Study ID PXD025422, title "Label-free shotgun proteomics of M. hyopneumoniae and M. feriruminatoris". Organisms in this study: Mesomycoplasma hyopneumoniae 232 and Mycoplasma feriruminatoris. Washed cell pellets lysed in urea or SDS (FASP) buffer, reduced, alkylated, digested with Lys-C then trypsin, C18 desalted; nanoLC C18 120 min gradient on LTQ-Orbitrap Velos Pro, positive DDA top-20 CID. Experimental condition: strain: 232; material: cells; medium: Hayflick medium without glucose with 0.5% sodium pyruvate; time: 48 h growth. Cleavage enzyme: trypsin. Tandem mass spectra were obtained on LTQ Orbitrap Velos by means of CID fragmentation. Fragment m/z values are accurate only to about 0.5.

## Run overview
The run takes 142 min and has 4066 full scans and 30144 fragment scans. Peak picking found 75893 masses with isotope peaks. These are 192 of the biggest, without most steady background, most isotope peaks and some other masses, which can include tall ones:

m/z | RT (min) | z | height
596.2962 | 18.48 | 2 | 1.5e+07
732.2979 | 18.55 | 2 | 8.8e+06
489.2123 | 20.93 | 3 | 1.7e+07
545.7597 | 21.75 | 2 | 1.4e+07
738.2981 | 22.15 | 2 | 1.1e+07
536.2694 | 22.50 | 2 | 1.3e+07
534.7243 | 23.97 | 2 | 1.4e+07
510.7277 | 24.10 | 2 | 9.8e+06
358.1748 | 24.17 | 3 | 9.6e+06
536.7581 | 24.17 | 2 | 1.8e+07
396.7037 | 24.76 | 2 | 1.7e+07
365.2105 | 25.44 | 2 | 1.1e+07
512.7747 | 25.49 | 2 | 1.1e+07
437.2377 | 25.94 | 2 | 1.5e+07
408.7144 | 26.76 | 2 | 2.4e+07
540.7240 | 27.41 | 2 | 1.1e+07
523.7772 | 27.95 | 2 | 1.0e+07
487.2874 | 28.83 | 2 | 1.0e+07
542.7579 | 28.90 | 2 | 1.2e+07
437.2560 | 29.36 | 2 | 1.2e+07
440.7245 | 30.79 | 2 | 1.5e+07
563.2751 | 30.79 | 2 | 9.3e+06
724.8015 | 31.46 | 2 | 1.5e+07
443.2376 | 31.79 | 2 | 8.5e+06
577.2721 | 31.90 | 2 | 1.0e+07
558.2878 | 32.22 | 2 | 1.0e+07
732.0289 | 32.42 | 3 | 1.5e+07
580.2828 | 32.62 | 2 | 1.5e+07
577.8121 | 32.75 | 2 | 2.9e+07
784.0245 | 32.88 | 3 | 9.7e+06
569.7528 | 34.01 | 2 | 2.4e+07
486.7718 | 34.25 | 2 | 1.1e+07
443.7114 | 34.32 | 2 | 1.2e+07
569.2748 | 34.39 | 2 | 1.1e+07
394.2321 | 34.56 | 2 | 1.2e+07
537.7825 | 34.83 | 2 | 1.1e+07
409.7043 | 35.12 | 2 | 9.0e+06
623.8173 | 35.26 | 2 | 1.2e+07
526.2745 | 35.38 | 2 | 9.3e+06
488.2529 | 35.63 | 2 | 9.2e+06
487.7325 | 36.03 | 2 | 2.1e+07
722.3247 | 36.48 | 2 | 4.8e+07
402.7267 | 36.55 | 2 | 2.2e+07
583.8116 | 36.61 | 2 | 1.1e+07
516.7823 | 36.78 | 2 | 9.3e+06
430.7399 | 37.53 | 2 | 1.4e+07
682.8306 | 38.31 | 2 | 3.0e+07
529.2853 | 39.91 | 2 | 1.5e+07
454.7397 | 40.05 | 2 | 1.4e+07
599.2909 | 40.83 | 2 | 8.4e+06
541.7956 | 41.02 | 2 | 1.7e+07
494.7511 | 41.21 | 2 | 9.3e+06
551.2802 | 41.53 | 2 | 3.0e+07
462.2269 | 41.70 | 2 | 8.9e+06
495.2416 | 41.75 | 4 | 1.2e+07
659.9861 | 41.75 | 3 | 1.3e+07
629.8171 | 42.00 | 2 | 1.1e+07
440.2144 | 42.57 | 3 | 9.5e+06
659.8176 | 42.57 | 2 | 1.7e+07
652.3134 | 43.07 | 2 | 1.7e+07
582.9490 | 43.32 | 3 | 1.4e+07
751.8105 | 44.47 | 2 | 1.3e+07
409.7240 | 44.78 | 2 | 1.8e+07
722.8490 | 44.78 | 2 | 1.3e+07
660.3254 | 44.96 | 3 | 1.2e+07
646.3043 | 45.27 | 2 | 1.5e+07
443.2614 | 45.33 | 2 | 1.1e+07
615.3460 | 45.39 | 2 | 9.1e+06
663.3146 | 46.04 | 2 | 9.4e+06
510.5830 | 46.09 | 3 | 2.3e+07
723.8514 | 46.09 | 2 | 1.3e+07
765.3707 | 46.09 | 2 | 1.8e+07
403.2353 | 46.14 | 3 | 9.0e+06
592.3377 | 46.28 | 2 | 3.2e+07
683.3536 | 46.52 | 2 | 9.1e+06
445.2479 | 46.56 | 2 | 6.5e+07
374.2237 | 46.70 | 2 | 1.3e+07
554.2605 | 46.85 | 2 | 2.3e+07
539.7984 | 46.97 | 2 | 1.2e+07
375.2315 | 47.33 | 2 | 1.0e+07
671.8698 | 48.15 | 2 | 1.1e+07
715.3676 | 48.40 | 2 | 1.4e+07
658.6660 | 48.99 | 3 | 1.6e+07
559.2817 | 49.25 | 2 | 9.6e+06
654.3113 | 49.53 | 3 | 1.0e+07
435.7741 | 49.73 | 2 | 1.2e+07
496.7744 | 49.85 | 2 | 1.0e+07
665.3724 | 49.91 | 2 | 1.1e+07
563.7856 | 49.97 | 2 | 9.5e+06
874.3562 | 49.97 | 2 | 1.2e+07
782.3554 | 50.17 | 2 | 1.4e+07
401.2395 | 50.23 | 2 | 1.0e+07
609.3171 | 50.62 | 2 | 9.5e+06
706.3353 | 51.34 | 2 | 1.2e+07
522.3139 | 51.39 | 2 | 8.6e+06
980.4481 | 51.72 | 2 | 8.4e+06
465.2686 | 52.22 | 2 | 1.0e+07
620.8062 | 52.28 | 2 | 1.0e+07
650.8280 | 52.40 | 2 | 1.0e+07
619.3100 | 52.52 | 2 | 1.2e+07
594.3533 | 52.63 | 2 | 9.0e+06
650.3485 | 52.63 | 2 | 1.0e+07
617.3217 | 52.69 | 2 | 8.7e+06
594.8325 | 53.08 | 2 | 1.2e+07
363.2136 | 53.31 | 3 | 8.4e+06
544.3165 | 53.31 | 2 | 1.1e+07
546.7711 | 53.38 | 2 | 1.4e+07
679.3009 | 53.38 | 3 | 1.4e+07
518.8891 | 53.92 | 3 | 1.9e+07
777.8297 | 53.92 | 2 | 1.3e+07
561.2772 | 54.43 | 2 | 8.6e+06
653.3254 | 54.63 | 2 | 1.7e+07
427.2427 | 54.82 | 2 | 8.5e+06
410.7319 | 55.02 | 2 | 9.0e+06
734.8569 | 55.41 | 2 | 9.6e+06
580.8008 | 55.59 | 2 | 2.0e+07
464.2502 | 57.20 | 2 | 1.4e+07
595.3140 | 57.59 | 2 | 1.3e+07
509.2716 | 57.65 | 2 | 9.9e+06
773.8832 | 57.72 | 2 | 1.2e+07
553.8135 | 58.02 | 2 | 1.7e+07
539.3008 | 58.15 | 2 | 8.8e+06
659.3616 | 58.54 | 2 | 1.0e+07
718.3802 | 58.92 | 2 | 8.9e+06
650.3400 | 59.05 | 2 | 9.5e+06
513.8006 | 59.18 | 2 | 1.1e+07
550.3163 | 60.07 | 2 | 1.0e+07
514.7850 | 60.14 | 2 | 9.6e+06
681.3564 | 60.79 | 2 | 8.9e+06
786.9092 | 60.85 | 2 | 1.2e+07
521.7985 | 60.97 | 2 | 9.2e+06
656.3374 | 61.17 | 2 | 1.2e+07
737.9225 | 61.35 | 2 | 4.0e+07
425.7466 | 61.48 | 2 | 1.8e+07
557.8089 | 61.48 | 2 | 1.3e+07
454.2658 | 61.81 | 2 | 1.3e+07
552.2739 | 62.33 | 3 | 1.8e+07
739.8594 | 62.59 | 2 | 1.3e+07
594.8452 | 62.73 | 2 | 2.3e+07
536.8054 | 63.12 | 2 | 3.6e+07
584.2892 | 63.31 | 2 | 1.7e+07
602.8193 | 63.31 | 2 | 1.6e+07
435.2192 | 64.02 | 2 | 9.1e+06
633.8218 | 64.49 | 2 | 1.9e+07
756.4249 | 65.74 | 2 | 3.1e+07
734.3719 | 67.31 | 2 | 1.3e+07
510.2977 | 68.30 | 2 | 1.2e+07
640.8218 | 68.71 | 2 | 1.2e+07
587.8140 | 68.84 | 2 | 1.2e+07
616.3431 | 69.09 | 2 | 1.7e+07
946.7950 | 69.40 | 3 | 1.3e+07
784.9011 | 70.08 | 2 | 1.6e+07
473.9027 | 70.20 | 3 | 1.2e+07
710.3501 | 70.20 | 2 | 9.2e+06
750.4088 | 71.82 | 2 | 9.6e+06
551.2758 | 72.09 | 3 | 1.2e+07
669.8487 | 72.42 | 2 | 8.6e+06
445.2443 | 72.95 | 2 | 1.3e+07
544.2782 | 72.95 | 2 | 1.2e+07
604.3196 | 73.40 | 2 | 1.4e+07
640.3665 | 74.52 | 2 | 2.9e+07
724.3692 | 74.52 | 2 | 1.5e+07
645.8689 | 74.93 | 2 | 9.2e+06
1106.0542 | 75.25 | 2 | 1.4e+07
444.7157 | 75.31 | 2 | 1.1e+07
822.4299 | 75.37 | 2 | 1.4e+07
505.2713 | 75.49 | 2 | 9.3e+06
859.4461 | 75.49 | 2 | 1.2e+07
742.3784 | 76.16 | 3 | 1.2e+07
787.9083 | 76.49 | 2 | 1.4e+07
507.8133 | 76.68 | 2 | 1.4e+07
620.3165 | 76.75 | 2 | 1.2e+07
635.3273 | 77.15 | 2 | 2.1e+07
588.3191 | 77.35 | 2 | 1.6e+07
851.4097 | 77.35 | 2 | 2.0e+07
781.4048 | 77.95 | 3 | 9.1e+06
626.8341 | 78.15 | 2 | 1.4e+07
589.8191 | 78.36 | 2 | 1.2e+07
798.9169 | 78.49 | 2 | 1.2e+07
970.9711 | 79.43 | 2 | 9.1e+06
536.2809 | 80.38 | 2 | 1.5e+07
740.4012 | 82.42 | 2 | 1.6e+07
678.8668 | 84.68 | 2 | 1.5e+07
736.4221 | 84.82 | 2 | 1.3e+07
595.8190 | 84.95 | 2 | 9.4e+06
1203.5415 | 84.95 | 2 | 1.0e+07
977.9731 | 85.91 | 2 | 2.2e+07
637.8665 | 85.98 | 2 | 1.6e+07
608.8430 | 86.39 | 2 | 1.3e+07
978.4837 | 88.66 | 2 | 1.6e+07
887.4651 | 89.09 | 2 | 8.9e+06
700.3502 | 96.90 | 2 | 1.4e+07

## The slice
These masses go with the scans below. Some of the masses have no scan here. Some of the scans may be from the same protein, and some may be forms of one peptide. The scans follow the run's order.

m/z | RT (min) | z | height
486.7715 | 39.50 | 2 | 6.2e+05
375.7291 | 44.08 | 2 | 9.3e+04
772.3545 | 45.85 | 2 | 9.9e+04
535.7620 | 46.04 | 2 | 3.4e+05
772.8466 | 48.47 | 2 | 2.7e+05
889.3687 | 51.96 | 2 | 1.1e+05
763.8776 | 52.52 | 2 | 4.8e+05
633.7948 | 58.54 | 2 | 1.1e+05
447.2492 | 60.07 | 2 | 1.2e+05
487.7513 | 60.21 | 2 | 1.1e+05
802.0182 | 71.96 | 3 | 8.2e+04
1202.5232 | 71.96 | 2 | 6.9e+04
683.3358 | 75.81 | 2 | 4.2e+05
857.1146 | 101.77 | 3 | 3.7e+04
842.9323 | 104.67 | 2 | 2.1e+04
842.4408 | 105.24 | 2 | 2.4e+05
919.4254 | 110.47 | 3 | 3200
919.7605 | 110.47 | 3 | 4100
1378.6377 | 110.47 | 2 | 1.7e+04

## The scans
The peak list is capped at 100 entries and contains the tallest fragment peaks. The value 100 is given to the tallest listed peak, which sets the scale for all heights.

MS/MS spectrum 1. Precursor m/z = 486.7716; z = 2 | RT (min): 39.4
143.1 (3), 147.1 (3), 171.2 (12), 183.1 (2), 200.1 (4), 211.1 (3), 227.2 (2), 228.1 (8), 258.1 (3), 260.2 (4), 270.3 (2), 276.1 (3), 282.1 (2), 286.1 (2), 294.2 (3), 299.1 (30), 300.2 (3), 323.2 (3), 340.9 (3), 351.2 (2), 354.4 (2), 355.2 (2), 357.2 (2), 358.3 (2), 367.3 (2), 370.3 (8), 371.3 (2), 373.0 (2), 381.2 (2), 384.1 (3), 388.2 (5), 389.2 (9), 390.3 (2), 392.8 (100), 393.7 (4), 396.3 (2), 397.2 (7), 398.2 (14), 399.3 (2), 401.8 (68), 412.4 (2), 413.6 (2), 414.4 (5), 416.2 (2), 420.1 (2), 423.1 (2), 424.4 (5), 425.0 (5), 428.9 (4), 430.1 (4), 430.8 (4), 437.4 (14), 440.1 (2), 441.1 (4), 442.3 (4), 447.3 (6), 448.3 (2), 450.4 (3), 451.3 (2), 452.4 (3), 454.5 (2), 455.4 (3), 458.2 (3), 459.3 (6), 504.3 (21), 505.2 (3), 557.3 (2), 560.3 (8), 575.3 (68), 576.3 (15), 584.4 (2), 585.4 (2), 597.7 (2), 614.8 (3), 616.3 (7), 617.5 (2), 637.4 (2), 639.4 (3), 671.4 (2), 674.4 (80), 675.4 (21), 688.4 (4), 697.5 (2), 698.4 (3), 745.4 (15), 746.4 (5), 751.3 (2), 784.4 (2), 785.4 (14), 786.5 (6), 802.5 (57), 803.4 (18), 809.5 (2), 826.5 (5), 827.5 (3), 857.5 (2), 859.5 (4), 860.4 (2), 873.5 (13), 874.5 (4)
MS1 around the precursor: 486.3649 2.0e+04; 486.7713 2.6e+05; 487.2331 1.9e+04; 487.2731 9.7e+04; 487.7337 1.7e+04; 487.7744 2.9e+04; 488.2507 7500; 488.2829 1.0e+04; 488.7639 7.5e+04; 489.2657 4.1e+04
Explained peaks: y1 (147.1), y2 (276.1), y3 (389.2), y4 (504.3), y5 (575.3), y6 (674.4), y7 (802.5), y7++ (401.8), y8 (873.5), y8++ (437.4), b2 (171.2), b3 (299.1), b4 (398.2), b7 (697.5), b8 (826.5), y2-H2O (258.1), y7-NH3 (785.4), y7-H2O++ (392.8), b4-NH3 (381.2), a2 (143.1), a4 (370.3), y3 13C (390.3), b4 13C (399.3), y4 13C (505.2), y5 13C (576.3), y6 13C (675.4), y7-NH3 13C (786.5), y7 13C (803.4), b8 13C (827.5), y8 13C (874.5)
Putative peptide: VAQVADLEK 0.99
Source protein: High affinity transport system protein (mhp371, Q600T3, Mesomycoplasma hyopneumoniae)

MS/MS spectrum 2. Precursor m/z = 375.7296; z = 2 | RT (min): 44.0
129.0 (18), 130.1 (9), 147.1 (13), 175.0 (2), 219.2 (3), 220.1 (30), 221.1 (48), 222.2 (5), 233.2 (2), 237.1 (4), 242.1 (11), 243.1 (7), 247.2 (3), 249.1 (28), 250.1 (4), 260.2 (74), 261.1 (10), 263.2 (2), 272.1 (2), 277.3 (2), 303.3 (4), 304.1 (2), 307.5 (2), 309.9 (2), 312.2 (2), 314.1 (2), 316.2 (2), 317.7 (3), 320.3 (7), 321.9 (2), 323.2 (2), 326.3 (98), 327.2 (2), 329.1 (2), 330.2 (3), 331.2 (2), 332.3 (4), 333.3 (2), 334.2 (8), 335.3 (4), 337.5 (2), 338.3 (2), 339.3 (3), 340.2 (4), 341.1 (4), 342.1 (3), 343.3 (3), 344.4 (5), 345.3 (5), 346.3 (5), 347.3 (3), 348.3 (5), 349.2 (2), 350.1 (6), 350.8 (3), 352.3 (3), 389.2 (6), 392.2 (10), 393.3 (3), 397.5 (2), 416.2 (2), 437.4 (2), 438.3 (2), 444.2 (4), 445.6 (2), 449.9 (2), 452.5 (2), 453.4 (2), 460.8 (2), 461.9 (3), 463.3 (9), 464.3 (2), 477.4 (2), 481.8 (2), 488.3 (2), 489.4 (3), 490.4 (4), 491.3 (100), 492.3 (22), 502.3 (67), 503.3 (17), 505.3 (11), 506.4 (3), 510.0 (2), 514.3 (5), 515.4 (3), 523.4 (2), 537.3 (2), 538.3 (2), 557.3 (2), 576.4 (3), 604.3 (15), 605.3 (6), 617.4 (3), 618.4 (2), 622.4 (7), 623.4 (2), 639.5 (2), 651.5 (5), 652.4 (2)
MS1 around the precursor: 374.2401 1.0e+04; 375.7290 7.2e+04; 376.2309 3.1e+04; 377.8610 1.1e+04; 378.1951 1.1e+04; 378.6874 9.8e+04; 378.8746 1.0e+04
Explained peaks: no assignments
Putative peptide: none found

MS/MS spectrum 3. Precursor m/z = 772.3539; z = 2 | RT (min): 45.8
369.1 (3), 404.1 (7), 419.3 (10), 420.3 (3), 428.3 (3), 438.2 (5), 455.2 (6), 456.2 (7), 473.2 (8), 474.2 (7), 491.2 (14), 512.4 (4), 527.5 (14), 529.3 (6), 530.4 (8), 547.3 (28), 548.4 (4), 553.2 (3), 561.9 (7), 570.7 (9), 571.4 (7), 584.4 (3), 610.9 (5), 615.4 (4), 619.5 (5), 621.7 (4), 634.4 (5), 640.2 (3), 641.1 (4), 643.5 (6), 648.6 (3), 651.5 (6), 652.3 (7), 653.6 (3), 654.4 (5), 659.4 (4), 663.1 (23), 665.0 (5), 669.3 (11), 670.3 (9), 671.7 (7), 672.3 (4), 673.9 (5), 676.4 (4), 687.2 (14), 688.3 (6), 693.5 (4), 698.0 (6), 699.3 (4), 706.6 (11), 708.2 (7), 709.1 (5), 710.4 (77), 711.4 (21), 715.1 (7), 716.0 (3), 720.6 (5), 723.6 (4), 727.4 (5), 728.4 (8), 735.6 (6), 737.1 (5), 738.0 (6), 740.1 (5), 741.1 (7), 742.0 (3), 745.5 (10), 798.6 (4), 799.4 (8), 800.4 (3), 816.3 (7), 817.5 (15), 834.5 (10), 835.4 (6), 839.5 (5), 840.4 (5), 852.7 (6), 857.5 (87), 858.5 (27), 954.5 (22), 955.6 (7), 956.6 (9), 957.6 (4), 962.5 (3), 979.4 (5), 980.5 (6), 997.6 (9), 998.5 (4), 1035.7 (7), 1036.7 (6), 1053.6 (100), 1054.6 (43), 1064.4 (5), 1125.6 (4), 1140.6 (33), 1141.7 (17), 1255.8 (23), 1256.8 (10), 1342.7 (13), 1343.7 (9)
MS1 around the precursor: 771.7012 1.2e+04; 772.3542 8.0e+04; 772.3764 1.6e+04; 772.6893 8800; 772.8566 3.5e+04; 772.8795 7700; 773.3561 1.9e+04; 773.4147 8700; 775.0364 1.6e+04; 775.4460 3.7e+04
Explained peaks: y4 (419.3), y5 (547.3), y6 (710.4), y7 (857.5), y8 (956.6), y9 (1053.6), y9++ (527.5), y10 (1140.6), y11 (1255.8), y12 (1342.7), b4 (404.1), b5 (491.2), b8 (834.5), b9 (997.6), b10 (1125.6), y5-NH3 (530.4), y7-H2O (839.5), y12-H2O++ (663.1), y13-H2O++ (706.6), b5-H2O (473.2), b7-H2O (669.3), b8-H2O (816.3), b8-NH3 (817.5), b9-H2O (979.4), b9-NH3 (980.5), a7 (659.4), y4 13C (420.3), y5 13C (548.4), y6 13C (711.4), b8 13C (835.4), y7 13C (858.5), y8 13C (957.6), b9 13C (998.5), y9 13C (1054.6), y10 13C (1141.7), y11 13C (1256.8), y12 13C (1343.7)
Putative peptide: NSSDSPVFYQNGTK 0.99
Source protein: High affinity transport system protein (mhp371, Q600T3, Mesomycoplasma hyopneumoniae)

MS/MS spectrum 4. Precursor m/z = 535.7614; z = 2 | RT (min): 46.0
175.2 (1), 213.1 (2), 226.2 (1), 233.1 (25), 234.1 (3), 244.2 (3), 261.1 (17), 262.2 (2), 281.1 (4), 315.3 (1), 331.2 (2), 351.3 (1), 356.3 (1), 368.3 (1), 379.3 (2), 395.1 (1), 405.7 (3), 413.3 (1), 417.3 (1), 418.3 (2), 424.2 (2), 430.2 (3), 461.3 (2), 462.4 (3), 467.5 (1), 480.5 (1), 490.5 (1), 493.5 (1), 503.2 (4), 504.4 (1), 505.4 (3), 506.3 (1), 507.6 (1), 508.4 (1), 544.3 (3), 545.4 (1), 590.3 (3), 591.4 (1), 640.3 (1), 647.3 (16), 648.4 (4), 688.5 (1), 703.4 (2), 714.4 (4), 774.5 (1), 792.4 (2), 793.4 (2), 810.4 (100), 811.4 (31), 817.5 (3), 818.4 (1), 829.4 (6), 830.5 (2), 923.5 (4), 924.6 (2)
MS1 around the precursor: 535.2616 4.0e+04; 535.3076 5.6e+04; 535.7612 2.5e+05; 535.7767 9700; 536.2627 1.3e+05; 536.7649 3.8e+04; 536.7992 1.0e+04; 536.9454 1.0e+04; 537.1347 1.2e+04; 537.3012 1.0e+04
Explained peaks: y2 (244.2), y3 (331.2), y4 (418.3), y6 (647.3), y7 (810.4), y7++ (405.7), y8 (923.5), y8++ (462.4), b2 (261.1), b3 (424.2), a2 (233.1), y6 13C (648.4), y7 13C (811.4)
Putative peptide: FLYDNSSPK 0.95
Source protein: High affinity transport system protein (mhp371, Q600T3, Mesomycoplasma hyopneumoniae)

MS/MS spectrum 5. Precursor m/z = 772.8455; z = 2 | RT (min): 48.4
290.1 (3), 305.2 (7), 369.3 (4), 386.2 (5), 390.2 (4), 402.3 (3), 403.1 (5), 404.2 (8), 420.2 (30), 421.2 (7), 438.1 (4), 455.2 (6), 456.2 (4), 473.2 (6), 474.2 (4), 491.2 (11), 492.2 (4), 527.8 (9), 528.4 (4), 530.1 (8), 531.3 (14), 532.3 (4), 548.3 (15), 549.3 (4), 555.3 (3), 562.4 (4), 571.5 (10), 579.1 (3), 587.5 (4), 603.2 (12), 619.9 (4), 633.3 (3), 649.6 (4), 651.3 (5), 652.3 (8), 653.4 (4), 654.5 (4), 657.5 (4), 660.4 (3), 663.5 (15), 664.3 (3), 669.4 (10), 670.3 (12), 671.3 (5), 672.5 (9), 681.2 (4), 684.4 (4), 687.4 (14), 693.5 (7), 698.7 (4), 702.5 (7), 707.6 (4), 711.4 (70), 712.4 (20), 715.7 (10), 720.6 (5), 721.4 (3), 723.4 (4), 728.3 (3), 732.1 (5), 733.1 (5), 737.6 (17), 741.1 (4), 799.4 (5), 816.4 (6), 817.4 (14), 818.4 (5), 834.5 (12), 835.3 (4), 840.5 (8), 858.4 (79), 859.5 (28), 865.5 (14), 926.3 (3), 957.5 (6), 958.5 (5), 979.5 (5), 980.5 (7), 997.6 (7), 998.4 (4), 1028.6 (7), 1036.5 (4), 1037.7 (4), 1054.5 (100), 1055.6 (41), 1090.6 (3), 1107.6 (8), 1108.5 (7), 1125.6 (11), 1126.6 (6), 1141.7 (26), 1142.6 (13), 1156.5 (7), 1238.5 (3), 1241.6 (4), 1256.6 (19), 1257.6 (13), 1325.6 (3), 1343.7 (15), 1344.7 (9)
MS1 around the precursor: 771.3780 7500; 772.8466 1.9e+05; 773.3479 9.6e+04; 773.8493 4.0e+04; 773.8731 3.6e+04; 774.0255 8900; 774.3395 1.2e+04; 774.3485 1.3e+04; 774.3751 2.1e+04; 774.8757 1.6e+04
Compared with scan 3, this peptide measures about 0.98 Da heavier. Shared peaks include that scan's b4, b5, b8, b9, b10 and y9++.
Explained peaks: y3 (305.2), y4 (420.2), y5 (548.3), y6 (711.4), y7 (858.4), y8 (957.5), y9 (1054.5), y9++ (527.8), y10 (1141.7), y10++ (571.5), y11 (1256.6), y12 (1343.7), y12++ (672.5), b4 (404.2), b5 (491.2), b7 (687.4), b8 (834.5), b9 (997.6), b10 (1125.6), y4-H2O (402.3), y5-NH3 (531.3), y7-H2O (840.5), y9-H2O (1036.5), y11-H2O (1238.5), y12-H2O (1325.6), y12-H2O++ (663.5), b4-H2O (386.2), b5-H2O (473.2), b7-H2O (669.4), b7-NH3 (670.3), b8-H2O (816.4), b8-NH3 (817.4), b9-H2O (979.5), b9-NH3 (980.5), b10-H2O (1107.6), y4 13C (421.2), b5 13C (492.2), y5-NH3 13C (532.3), y5 13C (549.3), b7-NH3 13C (671.3), y6 13C (712.4), b8-NH3 13C (818.4), b8 13C (835.3), y7 13C (859.5), b9 13C (998.4), y9 13C (1055.6), b10 13C (1126.6), y10 13C (1142.6), y11 13C (1257.6), y12 13C (1344.7)
Putative peptide: NSSDSPVFYQN[Deamidated]GTK 0.95
Source protein: High affinity transport system protein (mhp371, Q600T3, Mesomycoplasma hyopneumoniae)

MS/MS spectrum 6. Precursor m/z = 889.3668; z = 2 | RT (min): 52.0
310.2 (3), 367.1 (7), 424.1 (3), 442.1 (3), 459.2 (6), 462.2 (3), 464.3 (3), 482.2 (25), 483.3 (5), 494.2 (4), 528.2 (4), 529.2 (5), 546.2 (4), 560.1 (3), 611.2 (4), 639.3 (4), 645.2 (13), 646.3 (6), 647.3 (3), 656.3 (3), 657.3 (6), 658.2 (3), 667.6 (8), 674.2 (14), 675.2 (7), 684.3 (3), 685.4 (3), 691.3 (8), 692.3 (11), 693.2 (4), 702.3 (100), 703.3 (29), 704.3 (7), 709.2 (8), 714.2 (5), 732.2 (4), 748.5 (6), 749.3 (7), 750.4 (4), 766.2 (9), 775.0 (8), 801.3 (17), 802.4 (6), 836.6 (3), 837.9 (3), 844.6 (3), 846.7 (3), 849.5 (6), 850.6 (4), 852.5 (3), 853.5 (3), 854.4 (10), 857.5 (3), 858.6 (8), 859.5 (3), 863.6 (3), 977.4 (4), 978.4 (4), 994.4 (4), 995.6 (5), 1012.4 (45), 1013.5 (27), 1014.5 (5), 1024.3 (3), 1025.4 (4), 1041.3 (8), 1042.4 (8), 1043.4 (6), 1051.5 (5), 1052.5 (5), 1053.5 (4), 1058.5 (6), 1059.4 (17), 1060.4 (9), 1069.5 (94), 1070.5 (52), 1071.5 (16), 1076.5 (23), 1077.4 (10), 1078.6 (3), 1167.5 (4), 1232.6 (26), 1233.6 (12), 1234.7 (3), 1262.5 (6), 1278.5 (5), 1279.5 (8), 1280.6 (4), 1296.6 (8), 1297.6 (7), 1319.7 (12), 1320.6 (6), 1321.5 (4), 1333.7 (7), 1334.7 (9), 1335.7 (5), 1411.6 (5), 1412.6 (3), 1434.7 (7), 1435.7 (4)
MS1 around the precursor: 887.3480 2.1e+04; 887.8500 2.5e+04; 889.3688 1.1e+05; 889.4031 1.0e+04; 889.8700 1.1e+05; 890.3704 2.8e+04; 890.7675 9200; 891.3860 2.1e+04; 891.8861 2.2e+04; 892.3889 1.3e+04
Explained peaks: y2 (310.2), y3 (367.1), y4 (482.2), y5 (645.2), y6 (702.3), y7 (801.3), y9 (1012.4), y10 (1069.5), y11 (1232.6), y12 (1319.7), y14++ (775.0), b4 (459.2), b5 (546.2), b6 (709.2), b7 (766.2), b9 (977.4), b10 (1076.5), b12 (1296.6), b13 (1411.6), y4-H2O (464.3), y6-H2O (684.3), y9-H2O (994.4), y10-H2O (1051.5), y10-NH3 (1052.5), b4-NH3 (442.1), b5-H2O (528.2), b5-NH3 (529.2), b6-H2O (691.3), b6-NH3 (692.3), b10-NH3 (1059.4), b12-H2O (1278.5), b12-NH3 (1279.5), y4 13C (483.3), y5 13C (646.3), b6-NH3 13C (693.2), y6 13C (703.3), y7 13C (802.4), y9 13C (1013.5), y10-NH3 13C (1053.5), b10-NH3 13C (1060.4), y10 13C (1070.5), b10 13C (1077.4), y11 13C (1233.6), b12-NH3 13C (1280.6), b12 13C (1297.6), y12 13C (1320.6), b13 13C (1412.6)
Putative peptide: NDNDSYGPNVGYN[Deamidated]GYK 0.99
Source protein: High affinity transport system protein (mhp371, Q600T3, Mesomycoplasma hyopneumoniae)

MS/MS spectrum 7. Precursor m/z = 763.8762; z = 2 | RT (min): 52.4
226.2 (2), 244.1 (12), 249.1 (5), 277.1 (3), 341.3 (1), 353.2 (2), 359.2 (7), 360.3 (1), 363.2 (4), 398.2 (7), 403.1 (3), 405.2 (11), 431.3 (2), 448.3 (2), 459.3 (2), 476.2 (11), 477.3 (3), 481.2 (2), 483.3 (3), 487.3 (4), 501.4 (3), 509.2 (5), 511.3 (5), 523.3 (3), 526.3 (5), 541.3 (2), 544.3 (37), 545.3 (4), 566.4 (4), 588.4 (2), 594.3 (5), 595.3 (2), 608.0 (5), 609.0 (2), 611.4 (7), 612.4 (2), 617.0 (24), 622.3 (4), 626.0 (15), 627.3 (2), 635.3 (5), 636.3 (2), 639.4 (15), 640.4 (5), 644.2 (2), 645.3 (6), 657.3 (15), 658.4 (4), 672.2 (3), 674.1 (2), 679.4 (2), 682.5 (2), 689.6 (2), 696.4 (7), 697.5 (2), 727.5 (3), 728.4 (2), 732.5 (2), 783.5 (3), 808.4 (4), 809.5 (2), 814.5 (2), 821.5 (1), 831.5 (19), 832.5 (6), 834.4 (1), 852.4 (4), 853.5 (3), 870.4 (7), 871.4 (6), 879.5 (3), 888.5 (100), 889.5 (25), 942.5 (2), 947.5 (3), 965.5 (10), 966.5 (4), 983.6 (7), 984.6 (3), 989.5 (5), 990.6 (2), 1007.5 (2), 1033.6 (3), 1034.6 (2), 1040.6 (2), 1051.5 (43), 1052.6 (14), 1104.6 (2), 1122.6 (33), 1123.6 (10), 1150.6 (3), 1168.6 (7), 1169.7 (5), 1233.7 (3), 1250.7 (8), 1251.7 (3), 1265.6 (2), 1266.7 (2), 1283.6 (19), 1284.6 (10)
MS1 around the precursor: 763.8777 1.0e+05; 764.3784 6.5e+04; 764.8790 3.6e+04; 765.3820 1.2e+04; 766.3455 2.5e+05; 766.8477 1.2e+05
Explained peaks: y2 (244.1), y3 (359.2), y4 (487.3), y5 (544.3), y6 (657.3), y8 (831.5), y9 (888.5), y10 (1051.5), y11 (1122.6), y12 (1250.7), y12++ (626.0), b3 (405.2), b4 (476.2), b5 (639.4), b6 (696.4), b7 (783.5), b8 (870.4), b9 (983.6), b10 (1040.6), b11 (1168.6), b12 (1283.6), y7-NH3 (727.5), y8-NH3 (814.5), y10-H2O (1033.6), y11-H2O (1104.6), y12-H2O++ (617.0), b4-NH3 (459.3), b5-NH3 (622.3), b8-H2O (852.4), b9-H2O (965.5), b11-H2O (1150.6), b12-H2O (1265.6), b12-NH3 (1266.7), a2 (249.1), a4 (448.3), a5 (611.4), y3 13C (360.3), b4 13C (477.3), y5 13C (545.3), y6 13C (658.4), b6 13C (697.5), y8 13C (832.5), y9 13C (889.5), b9 13C (984.6), y10 13C (1052.6), y11 13C (1123.6), b11 13C (1169.7), y12 13C (1251.7), b12 13C (1284.6)
Putative peptide: YLQAYGSSIGQDPK 0.99
Source protein: High affinity transport system protein (mhp371, Q600T3, Mesomycoplasma hyopneumoniae)

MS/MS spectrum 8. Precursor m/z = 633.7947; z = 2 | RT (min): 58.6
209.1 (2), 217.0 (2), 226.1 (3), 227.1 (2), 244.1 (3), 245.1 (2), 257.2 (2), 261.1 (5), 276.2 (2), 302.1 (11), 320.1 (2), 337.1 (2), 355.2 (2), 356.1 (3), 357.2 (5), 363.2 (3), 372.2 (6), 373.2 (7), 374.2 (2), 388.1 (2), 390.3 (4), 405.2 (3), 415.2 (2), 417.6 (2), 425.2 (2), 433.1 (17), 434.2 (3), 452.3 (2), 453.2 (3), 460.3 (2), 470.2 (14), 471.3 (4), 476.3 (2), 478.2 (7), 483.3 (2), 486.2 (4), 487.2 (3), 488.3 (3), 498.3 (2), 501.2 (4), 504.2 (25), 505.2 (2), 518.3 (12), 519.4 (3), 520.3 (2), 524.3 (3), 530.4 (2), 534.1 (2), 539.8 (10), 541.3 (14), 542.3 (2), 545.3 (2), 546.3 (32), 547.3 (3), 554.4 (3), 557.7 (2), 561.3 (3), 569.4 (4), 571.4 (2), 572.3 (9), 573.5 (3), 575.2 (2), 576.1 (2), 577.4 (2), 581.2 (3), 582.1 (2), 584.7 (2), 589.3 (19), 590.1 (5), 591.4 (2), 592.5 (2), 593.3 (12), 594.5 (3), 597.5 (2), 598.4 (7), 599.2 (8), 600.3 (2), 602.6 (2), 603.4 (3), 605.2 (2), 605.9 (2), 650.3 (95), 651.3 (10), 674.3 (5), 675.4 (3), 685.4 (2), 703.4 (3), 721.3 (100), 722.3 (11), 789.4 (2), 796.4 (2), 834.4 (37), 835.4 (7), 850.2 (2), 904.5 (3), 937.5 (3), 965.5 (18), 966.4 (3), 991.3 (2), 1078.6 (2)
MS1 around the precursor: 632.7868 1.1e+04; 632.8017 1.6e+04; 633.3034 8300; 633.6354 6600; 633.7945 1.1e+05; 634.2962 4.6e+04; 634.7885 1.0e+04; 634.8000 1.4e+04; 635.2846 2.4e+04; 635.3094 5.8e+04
Explained peaks: y3 (363.2), y4 (478.2), y5 (593.3), y6 (650.3), y7 (721.3), y8 (834.4), y9 (965.5), y10 (1078.6), y10++ (539.8), b3 (302.1), b4 (433.1), b5 (546.3), b7 (674.3), b8 (789.4), b9 (904.5), y7-H2O (703.4), b4-H2O (415.2), b6-H2O (599.2), a4 (405.2), a5 (518.3), a6 (589.3), b4 13C (434.2), b5 13C (547.3), b6-H2O 13C (600.3), y6 13C (651.3), b7 13C (675.4), y7 13C (722.3), y8 13C (835.4), y9 13C (966.4)
Putative peptide: GMIMIAGDDSTR 0.99
Source protein: High affinity transport system protein (mhp371, Q600T3, Mesomycoplasma hyopneumoniae)

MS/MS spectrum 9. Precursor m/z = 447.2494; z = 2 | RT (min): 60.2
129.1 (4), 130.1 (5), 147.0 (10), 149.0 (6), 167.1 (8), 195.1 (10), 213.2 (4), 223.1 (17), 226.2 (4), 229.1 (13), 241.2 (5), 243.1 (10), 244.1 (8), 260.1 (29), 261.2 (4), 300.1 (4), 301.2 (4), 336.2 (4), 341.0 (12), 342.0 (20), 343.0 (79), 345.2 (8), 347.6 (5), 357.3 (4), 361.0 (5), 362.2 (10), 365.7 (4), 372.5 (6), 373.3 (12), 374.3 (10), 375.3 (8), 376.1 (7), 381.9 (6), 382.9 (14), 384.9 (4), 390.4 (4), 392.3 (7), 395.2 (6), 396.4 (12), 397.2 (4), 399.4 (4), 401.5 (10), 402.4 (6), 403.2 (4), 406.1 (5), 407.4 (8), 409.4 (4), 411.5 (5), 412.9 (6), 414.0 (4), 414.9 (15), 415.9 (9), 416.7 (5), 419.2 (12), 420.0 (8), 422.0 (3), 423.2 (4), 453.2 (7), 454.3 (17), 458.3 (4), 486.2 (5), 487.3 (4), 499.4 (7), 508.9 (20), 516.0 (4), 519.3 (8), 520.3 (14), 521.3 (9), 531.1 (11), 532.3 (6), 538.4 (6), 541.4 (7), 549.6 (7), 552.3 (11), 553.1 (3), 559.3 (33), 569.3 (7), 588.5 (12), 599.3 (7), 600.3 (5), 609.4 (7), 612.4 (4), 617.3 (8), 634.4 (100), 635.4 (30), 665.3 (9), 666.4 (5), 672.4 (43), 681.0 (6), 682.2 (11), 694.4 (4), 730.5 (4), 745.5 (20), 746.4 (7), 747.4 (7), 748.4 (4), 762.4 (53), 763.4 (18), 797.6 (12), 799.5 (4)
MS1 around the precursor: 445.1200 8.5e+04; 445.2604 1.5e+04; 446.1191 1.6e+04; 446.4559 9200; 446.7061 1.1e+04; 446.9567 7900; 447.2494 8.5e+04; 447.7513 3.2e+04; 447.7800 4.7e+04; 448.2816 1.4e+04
Explained peaks: y1 (147.0), y3 (373.3), y4 (520.3), y5 (634.4), y6 (762.4), b2 (260.1), y1-H2O (129.1), y1-NH3 (130.1), b2-NH3 (243.1), y5-NH3 or b5-NH3 (617.3), y5 13C (635.4), y6 13C (763.4)
Putative peptide: MQNFIIK 0.98
Source protein: High affinity transport system protein (mhp371, Q600T3, Mesomycoplasma hyopneumoniae)

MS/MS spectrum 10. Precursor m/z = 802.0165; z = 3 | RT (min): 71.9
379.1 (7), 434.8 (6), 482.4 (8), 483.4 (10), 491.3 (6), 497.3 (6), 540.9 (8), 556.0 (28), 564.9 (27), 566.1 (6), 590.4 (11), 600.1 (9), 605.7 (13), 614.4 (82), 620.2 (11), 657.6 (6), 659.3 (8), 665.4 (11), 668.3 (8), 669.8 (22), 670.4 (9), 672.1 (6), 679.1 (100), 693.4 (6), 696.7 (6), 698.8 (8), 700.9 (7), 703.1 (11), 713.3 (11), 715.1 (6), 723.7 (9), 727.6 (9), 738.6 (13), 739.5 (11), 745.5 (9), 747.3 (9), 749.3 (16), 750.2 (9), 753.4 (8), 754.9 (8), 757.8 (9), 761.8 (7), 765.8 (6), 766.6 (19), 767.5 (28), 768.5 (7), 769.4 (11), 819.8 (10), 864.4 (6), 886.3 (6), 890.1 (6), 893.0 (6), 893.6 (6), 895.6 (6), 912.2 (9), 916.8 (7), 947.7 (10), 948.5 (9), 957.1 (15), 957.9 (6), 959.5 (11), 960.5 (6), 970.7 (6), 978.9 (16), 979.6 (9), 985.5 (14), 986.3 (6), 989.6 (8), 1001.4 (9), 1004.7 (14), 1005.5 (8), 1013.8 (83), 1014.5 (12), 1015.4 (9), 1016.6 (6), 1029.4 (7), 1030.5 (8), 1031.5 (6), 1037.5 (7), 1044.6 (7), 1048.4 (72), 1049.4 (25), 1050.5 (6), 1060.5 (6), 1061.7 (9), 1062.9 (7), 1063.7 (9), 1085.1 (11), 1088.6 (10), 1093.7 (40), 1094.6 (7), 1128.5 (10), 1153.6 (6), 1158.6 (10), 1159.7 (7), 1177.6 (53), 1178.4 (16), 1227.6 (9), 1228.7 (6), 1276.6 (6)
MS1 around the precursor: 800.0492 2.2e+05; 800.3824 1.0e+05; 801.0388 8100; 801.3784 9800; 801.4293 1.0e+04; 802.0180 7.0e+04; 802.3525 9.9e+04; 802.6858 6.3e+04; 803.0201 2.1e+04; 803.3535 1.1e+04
Explained peaks: y3 (379.1), y9 (1048.4), y10 (1177.6), y11 (1276.6), b4 (491.3), b5 (620.2), b6 (767.5), b7 (864.4), b8++ (483.4), b9 (1128.5), b9++ (564.9), b10 (1227.6), b10++ (614.4), b11++ (679.1), b12++ (727.6), b16++ (957.1), b17++ (1013.8), b18++ (1093.7), y9-H2O (1030.5), b6-H2O (749.3), b17-H2O++ (1004.7), b6-H2O 13C (750.2), b6 13C (768.5), y9-H2O 13C (1031.5), y9 13C (1049.4), y10 13C (1178.4), b10 13C (1228.7)
Putative peptide: HQPQEFPTYVEPTNDEIC[Carbamidomethyl]EA 0.99

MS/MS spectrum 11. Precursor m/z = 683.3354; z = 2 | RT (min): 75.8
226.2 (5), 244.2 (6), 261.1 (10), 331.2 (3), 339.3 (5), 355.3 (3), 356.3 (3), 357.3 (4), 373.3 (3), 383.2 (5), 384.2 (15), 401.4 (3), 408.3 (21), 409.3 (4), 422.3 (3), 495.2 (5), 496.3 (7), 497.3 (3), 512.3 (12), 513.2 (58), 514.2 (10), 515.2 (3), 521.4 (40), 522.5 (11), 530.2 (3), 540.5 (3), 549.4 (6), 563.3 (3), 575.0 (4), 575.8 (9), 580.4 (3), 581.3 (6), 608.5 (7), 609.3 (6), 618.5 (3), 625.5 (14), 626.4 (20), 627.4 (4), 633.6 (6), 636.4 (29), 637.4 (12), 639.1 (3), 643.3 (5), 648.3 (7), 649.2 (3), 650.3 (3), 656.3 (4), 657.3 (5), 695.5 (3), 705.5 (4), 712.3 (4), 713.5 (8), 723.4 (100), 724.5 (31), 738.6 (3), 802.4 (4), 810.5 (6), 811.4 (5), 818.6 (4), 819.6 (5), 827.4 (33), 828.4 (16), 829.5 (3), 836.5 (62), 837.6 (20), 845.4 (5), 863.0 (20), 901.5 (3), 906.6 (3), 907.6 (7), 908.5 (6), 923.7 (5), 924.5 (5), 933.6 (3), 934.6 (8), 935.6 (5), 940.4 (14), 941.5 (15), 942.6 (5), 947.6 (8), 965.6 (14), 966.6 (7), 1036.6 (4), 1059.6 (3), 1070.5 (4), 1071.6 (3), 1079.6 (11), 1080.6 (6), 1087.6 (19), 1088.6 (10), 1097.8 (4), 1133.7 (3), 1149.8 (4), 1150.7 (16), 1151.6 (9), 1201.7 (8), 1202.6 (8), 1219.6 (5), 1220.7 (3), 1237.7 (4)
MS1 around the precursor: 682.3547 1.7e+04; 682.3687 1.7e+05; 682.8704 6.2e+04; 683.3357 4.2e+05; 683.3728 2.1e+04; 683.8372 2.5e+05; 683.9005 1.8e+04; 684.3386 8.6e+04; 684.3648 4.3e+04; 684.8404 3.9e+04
Explained peaks: y2 (261.1), y3 (408.3), y4 (521.4), y5 (636.4), y6 (723.4), y7 (836.5), y8 (965.6), y9 (1079.6), y10 (1150.7), y10++ (575.8), y11 (1237.7), b4 (401.4), b5 (530.2), b6 (643.3), b8 (845.4), y2-NH3 (244.2), y7-H2O (818.6), y8-H2O (947.6), y10-NH3 (1133.7), b4-H2O (383.2), b4-NH3 (384.2), b5-H2O (512.3), b5-NH3 (513.2), b6-H2O (625.5), b6-NH3 (626.4), b7-H2O (712.3), b7-NH3 (713.5), b8-H2O (827.4), b9-H2O (940.4), b9-NH3 (941.5), b10-H2O (1087.6), b11-H2O (1201.7), b11-NH3 (1202.6), a4 (373.3), y3 13C (409.3), b5-NH3 13C (514.2), y4 13C (522.5), b6-NH3 13C (627.4), y5 13C (637.4), y6 13C (724.5), y7 13C (837.6), b9-NH3 13C (942.6), y8 13C (966.6), y9 13C (1080.6), b10-H2O 13C (1088.6), y10 13C (1151.6)
Putative peptide: QSANELSDLFNK 0.99
Source protein: High affinity transport system protein (mhp371, Q600T3, Mesomycoplasma hyopneumoniae)

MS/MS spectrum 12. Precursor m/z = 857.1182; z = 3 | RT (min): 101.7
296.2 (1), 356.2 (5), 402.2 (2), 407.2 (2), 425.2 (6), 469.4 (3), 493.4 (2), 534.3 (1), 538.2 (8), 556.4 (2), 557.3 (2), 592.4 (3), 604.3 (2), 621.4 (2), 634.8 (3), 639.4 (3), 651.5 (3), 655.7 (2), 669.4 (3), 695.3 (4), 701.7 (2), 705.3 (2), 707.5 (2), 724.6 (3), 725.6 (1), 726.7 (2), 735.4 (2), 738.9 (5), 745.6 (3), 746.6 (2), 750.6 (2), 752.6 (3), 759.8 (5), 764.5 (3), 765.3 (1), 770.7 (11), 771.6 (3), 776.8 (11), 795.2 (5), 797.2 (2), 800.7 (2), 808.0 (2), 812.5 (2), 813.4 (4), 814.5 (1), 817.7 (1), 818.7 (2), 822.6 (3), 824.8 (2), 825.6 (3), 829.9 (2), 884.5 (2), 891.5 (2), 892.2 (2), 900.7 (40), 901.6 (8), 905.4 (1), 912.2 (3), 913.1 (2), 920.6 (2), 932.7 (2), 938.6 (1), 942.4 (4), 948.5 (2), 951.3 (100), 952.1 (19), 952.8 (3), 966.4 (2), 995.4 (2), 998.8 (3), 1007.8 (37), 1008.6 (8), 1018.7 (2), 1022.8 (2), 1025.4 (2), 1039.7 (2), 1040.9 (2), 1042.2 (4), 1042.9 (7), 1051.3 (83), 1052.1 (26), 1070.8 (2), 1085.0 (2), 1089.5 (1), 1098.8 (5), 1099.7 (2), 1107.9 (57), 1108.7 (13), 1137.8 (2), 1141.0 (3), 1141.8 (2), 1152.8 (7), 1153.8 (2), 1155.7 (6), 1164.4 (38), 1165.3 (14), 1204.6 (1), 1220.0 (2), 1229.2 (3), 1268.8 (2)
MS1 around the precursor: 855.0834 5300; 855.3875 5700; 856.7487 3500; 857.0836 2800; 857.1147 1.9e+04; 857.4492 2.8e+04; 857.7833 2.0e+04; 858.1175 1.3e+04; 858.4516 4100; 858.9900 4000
Explained peaks: y5 (592.4), y9 (1039.7), y10 (1152.8), y16++ (900.7), y17++ (951.3), y18++ (1007.8), y19++ (1051.3), y20++ (1107.9), y21++ (1164.4), y21+++ (776.8), b3 (356.2), b4 (469.4), b5 (556.4), b6 (669.4), b6-H2O (651.5), b7 or y21-H2O+++ (770.7), y10 13C (1153.8)
Putative peptide: IEILSLTNPASYDIGSFRPSFNK 0.99
Source protein: High affinity transport system protein (mhp371, Q600T3, Mesomycoplasma hyopneumoniae)

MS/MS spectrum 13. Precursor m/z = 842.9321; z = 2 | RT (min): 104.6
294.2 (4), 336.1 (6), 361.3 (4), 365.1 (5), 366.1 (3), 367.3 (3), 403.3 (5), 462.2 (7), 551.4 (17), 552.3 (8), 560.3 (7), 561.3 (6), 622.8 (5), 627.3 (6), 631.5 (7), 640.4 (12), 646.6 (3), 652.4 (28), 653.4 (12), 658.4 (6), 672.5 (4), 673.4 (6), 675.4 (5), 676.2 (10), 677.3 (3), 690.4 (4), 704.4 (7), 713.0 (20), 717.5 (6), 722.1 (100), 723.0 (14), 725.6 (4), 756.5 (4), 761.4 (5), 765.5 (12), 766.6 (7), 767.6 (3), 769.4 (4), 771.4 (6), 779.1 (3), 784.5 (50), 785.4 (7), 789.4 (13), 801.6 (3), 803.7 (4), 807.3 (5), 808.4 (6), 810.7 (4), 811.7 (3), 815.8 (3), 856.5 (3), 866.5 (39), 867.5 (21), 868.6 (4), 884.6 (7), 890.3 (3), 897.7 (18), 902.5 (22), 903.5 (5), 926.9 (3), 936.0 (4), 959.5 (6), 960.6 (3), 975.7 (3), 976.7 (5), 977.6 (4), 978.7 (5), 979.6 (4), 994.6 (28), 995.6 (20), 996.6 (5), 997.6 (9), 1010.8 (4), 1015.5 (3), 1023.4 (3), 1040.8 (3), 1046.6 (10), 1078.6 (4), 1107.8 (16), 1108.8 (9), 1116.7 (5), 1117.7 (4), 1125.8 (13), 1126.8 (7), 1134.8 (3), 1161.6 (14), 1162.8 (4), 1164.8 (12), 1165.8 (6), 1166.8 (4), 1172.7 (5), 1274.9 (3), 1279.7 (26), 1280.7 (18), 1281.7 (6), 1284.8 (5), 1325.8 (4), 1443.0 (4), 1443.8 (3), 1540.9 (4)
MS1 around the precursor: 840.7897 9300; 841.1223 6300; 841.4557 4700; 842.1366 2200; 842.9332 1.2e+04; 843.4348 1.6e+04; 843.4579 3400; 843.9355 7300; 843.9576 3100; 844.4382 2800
Explained peaks: y2 (294.2), y4 (551.4), y5 (652.4), y6 (765.5), y7 (866.5), y8 (994.6), y9 (1107.8), y10 (1164.8), y11 (1279.7), y11++ (640.4), y12++ (722.1), y8-H2O (976.7), y12-H2O++ (713.0), b5-H2O (560.3), b6-H2O (673.4), b8-H2O (902.5), b9-H2O (1015.5), b10-H2O (1116.7), y4 13C (552.3), y5 13C (653.4), y6 13C (766.6), y7 13C (867.5), y8 13C (995.6), y9 13C (1108.8), y10 13C (1165.8), y11 13C (1280.7)
Putative peptide: ELYN[Deamidated]GLQTLTWAFK 0.85 or ELYNGLQ[Deamidated]TLTWAFK 0.10
Source protein: High affinity transport system protein (mhp371, Q600T3, Mesomycoplasma hyopneumoniae)

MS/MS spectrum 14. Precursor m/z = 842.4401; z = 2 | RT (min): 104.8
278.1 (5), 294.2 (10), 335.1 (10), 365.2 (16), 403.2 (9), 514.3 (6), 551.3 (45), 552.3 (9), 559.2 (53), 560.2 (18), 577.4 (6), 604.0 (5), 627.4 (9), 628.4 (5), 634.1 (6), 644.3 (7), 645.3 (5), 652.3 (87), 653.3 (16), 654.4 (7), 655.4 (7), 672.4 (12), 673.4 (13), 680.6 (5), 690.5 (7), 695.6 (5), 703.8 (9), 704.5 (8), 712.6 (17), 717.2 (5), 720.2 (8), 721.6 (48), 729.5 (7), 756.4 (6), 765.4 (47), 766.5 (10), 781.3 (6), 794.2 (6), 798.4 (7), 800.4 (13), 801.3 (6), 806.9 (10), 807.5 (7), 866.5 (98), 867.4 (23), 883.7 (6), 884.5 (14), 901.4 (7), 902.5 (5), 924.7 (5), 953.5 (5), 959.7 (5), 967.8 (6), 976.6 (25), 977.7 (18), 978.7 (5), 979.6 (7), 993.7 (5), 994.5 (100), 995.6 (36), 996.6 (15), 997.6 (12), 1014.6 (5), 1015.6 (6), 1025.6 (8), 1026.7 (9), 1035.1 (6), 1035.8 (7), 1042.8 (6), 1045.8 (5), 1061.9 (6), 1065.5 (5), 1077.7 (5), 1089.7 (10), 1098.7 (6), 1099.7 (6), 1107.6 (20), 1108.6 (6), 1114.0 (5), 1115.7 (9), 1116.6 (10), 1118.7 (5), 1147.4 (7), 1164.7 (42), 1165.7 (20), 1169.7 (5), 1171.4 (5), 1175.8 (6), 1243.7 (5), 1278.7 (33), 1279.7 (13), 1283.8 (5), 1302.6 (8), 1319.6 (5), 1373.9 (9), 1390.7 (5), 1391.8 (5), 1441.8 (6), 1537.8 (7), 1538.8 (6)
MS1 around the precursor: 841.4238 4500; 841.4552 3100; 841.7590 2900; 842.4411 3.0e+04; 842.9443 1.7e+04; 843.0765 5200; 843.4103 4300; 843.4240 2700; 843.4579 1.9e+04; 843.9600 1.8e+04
Relative to scan 13, this peptide measures about 0.98 Da lighter. Shared peaks include scan 13's y2, y4, y5, y6, y7, y8, y9 and y10.
Explained peaks: y2 (294.2), y3 (365.2), y4 (551.3), y5 (652.3), y6 (765.4), y7 (866.5), y8 (994.5), y9 (1107.6), y10 (1164.7), y11 (1278.7), y12 (1441.8), y12++ (721.6), b5 (577.4), b6 (690.5), b11 (1319.6), b12 (1390.7), b13 (1537.8), y9-H2O (1089.7), y12-H2O++ (712.6), b5-H2O (559.2), b6-H2O (672.4), b6-NH3 (673.4), b7-H2O (800.4), b8-H2O (901.4), b9-H2O (1014.6), b9-NH3 (1015.6), b10-H2O (1115.7), b10-NH3 (1116.6), b11-NH3 (1302.6), y4 13C (552.3), y5 13C (653.3), y6 13C (766.5), y7 13C (867.4), y8 13C (995.6), y9 13C (1108.6), y10 13C (1165.7), y11 13C (1279.7), b12 13C (1391.8), b13 13C (1538.8)
Putative peptide: ELYNGLQTLTWAFK 0.99
Source protein: High affinity transport system protein (mhp371, Q600T3, Mesomycoplasma hyopneumoniae)

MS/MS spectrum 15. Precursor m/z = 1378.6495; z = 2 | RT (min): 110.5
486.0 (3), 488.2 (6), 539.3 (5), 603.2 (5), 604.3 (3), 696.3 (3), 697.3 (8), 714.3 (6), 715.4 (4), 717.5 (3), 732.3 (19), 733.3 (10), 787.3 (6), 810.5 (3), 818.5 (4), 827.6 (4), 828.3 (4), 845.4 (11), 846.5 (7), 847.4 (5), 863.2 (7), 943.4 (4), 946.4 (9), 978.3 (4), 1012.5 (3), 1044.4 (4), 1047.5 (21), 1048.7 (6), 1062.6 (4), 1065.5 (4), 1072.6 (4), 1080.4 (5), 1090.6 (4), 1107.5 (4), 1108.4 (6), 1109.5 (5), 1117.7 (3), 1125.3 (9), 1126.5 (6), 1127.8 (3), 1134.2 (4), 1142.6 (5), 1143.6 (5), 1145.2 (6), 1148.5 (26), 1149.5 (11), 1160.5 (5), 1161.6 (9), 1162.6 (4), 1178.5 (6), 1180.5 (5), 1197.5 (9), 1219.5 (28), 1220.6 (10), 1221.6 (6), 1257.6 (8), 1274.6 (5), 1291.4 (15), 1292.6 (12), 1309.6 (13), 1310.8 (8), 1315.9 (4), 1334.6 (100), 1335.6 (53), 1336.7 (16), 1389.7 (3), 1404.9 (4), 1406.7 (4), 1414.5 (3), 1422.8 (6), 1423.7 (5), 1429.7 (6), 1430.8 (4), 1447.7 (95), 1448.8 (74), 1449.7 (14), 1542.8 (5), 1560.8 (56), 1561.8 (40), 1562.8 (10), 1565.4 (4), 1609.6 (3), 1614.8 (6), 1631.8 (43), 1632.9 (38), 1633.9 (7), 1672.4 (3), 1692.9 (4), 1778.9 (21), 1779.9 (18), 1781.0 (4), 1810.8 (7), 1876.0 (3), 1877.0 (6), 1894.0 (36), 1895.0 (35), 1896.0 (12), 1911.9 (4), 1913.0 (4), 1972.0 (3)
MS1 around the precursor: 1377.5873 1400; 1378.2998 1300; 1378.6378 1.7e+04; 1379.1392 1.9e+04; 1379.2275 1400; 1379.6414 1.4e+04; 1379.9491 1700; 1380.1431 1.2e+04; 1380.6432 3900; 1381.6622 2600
Explained peaks: y4 (488.2), y5 (603.2), y8 (946.4), y9 (1047.5), y10 (1148.5), y11 (1219.5), y12 (1334.6), y13 (1447.7), y14 (1560.8), y15 (1631.8), y16 (1778.9), y17 (1894.0), b9 (863.2), b10 (978.3), b11 (1125.3), b13 (1309.6), b14 (1422.8), b18 (1810.8), b19 (1911.9), y6-H2O (714.3), y7-NH3 (828.3), y13-H2O (1429.7), y14-H2O (1542.8), y15-NH3 (1614.8), b11-H2O (1107.5), b11-NH3 (1108.4), b12-H2O (1178.5), y6 or b8-H2O (732.3), y7 or b9-H2O (845.4), y6-H2O 13C (715.4), b11-NH3 13C (1109.5), y10 13C (1149.5), y11 13C (1220.6), b13 13C (1310.8), y12 13C (1335.6), b14 13C (1423.7), y13-H2O 13C (1430.8), y13 13C (1448.8), y14 13C (1561.8), y15 13C (1632.9), y16 13C (1779.9), y17 13C (1895.0), b19 13C (1913.0)
Putative peptide: SSDNSTSAIDFAIIDATTTIEDDPEK 0.90
Source protein: High affinity transport system protein (mhp371, Q600T3, Mesomycoplasma hyopneumoniae)

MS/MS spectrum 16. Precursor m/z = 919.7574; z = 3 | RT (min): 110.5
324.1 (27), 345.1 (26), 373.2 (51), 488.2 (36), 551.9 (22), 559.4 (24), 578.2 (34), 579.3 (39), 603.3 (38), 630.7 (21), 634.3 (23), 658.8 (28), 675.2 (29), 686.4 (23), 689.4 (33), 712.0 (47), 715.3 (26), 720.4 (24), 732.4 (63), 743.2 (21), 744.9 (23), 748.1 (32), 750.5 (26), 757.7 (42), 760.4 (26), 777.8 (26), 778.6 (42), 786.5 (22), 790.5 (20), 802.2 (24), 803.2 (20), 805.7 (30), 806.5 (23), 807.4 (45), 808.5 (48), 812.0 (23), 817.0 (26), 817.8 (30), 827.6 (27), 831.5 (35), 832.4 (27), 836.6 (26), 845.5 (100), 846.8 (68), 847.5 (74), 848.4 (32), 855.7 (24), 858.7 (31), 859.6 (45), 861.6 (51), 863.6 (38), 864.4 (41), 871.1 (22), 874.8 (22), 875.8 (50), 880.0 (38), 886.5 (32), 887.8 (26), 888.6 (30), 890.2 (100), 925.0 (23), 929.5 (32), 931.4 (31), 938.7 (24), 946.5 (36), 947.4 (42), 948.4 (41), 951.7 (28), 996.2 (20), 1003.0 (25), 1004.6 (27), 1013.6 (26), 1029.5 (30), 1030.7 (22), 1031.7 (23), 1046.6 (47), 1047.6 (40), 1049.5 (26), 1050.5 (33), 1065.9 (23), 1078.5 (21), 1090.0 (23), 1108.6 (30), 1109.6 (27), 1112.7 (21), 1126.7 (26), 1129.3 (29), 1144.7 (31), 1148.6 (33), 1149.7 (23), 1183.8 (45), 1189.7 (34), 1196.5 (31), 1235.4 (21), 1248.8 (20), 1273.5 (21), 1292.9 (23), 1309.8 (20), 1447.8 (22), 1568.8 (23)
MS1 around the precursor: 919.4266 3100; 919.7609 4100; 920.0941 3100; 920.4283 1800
Explained peaks: y3 (373.2), y4 (488.2), y5 (603.3), y6 (732.4), y7 (845.5), y8 (946.5), y10 (1148.6), y13 (1447.8), y16++ (890.2), y17++ (947.4), b8 (750.5), b12 (1196.5), b13 (1309.8), b14++ (712.0), b17++ (855.7), b15-H2O++ (760.4), b23-H2O++ (1183.8), y6-NH3 or y13-H2O++ (715.3), y10 13C (1149.7)
Putative peptide: SSDNSTSAIDFAIIDATTTIEDDPEK as its M+1 isotope 0.60 or SSDN[Deamidated]STSAIDFAIIDATTTIEDDPEK 0.40
Source protein: High affinity transport system protein (mhp371, Q600T3, Mesomycoplasma hyopneumoniae)

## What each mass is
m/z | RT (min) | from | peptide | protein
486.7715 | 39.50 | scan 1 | VAQVADLEK | mhp371
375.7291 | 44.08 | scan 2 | no label | -
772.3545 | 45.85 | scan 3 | NSSDSPVFYQNGTK | mhp371
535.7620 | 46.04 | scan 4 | FLYDNSSPK | mhp371
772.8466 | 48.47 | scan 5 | NSSDSPVFYQN[Deamidated]GTK | mhp371
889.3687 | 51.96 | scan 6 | NDNDSYGPNVGYN[Deamidated]GYK | mhp371
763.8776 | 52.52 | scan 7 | YLQAYGSSIGQDPK | mhp371
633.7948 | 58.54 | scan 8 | GMIMIAGDDSTR | mhp371
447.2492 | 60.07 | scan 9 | MQNFIIK | mhp371
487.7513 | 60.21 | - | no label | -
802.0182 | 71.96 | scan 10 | HQPQEFPTYVEPTNDEIC[Carbamidomethyl]EA | -
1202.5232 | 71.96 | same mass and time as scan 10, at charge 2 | HQPQEFPTYVEPTNDEIC[Carbamidomethyl]EA | -
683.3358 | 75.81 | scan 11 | QSANELSDLFNK | mhp371
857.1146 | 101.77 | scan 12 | IEILSLTNPASYDIGSFRPSFNK | mhp371
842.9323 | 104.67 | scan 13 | ELYN[Deamidated]GLQTLTWAFK (site uncertain) | mhp371
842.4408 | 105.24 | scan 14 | ELYNGLQTLTWAFK | mhp371
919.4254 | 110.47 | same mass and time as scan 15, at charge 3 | SSDNSTSAIDFAIIDATTTIEDDPEK | mhp371
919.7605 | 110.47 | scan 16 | SSDNSTSAIDFAIIDATTTIEDDPEK as its M+1 isotope (uncertain) | mhp371
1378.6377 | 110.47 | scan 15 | SSDNSTSAIDFAIIDATTTIEDDPEK | mhp371

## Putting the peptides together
- Scans 1, 3, 4, 5, 6, 7, 8, 9, 11, 12, 13, 14, 15 and 16: 11 peptides of High affinity transport system protein (mhp371, Q600T3, Mesomycoplasma hyopneumoniae). These scans cover residues 45-53, 124-177, 183-194, 217-225, 233-244, 277-283, 306-319, 351-373 and 389-404 of its 421 residues.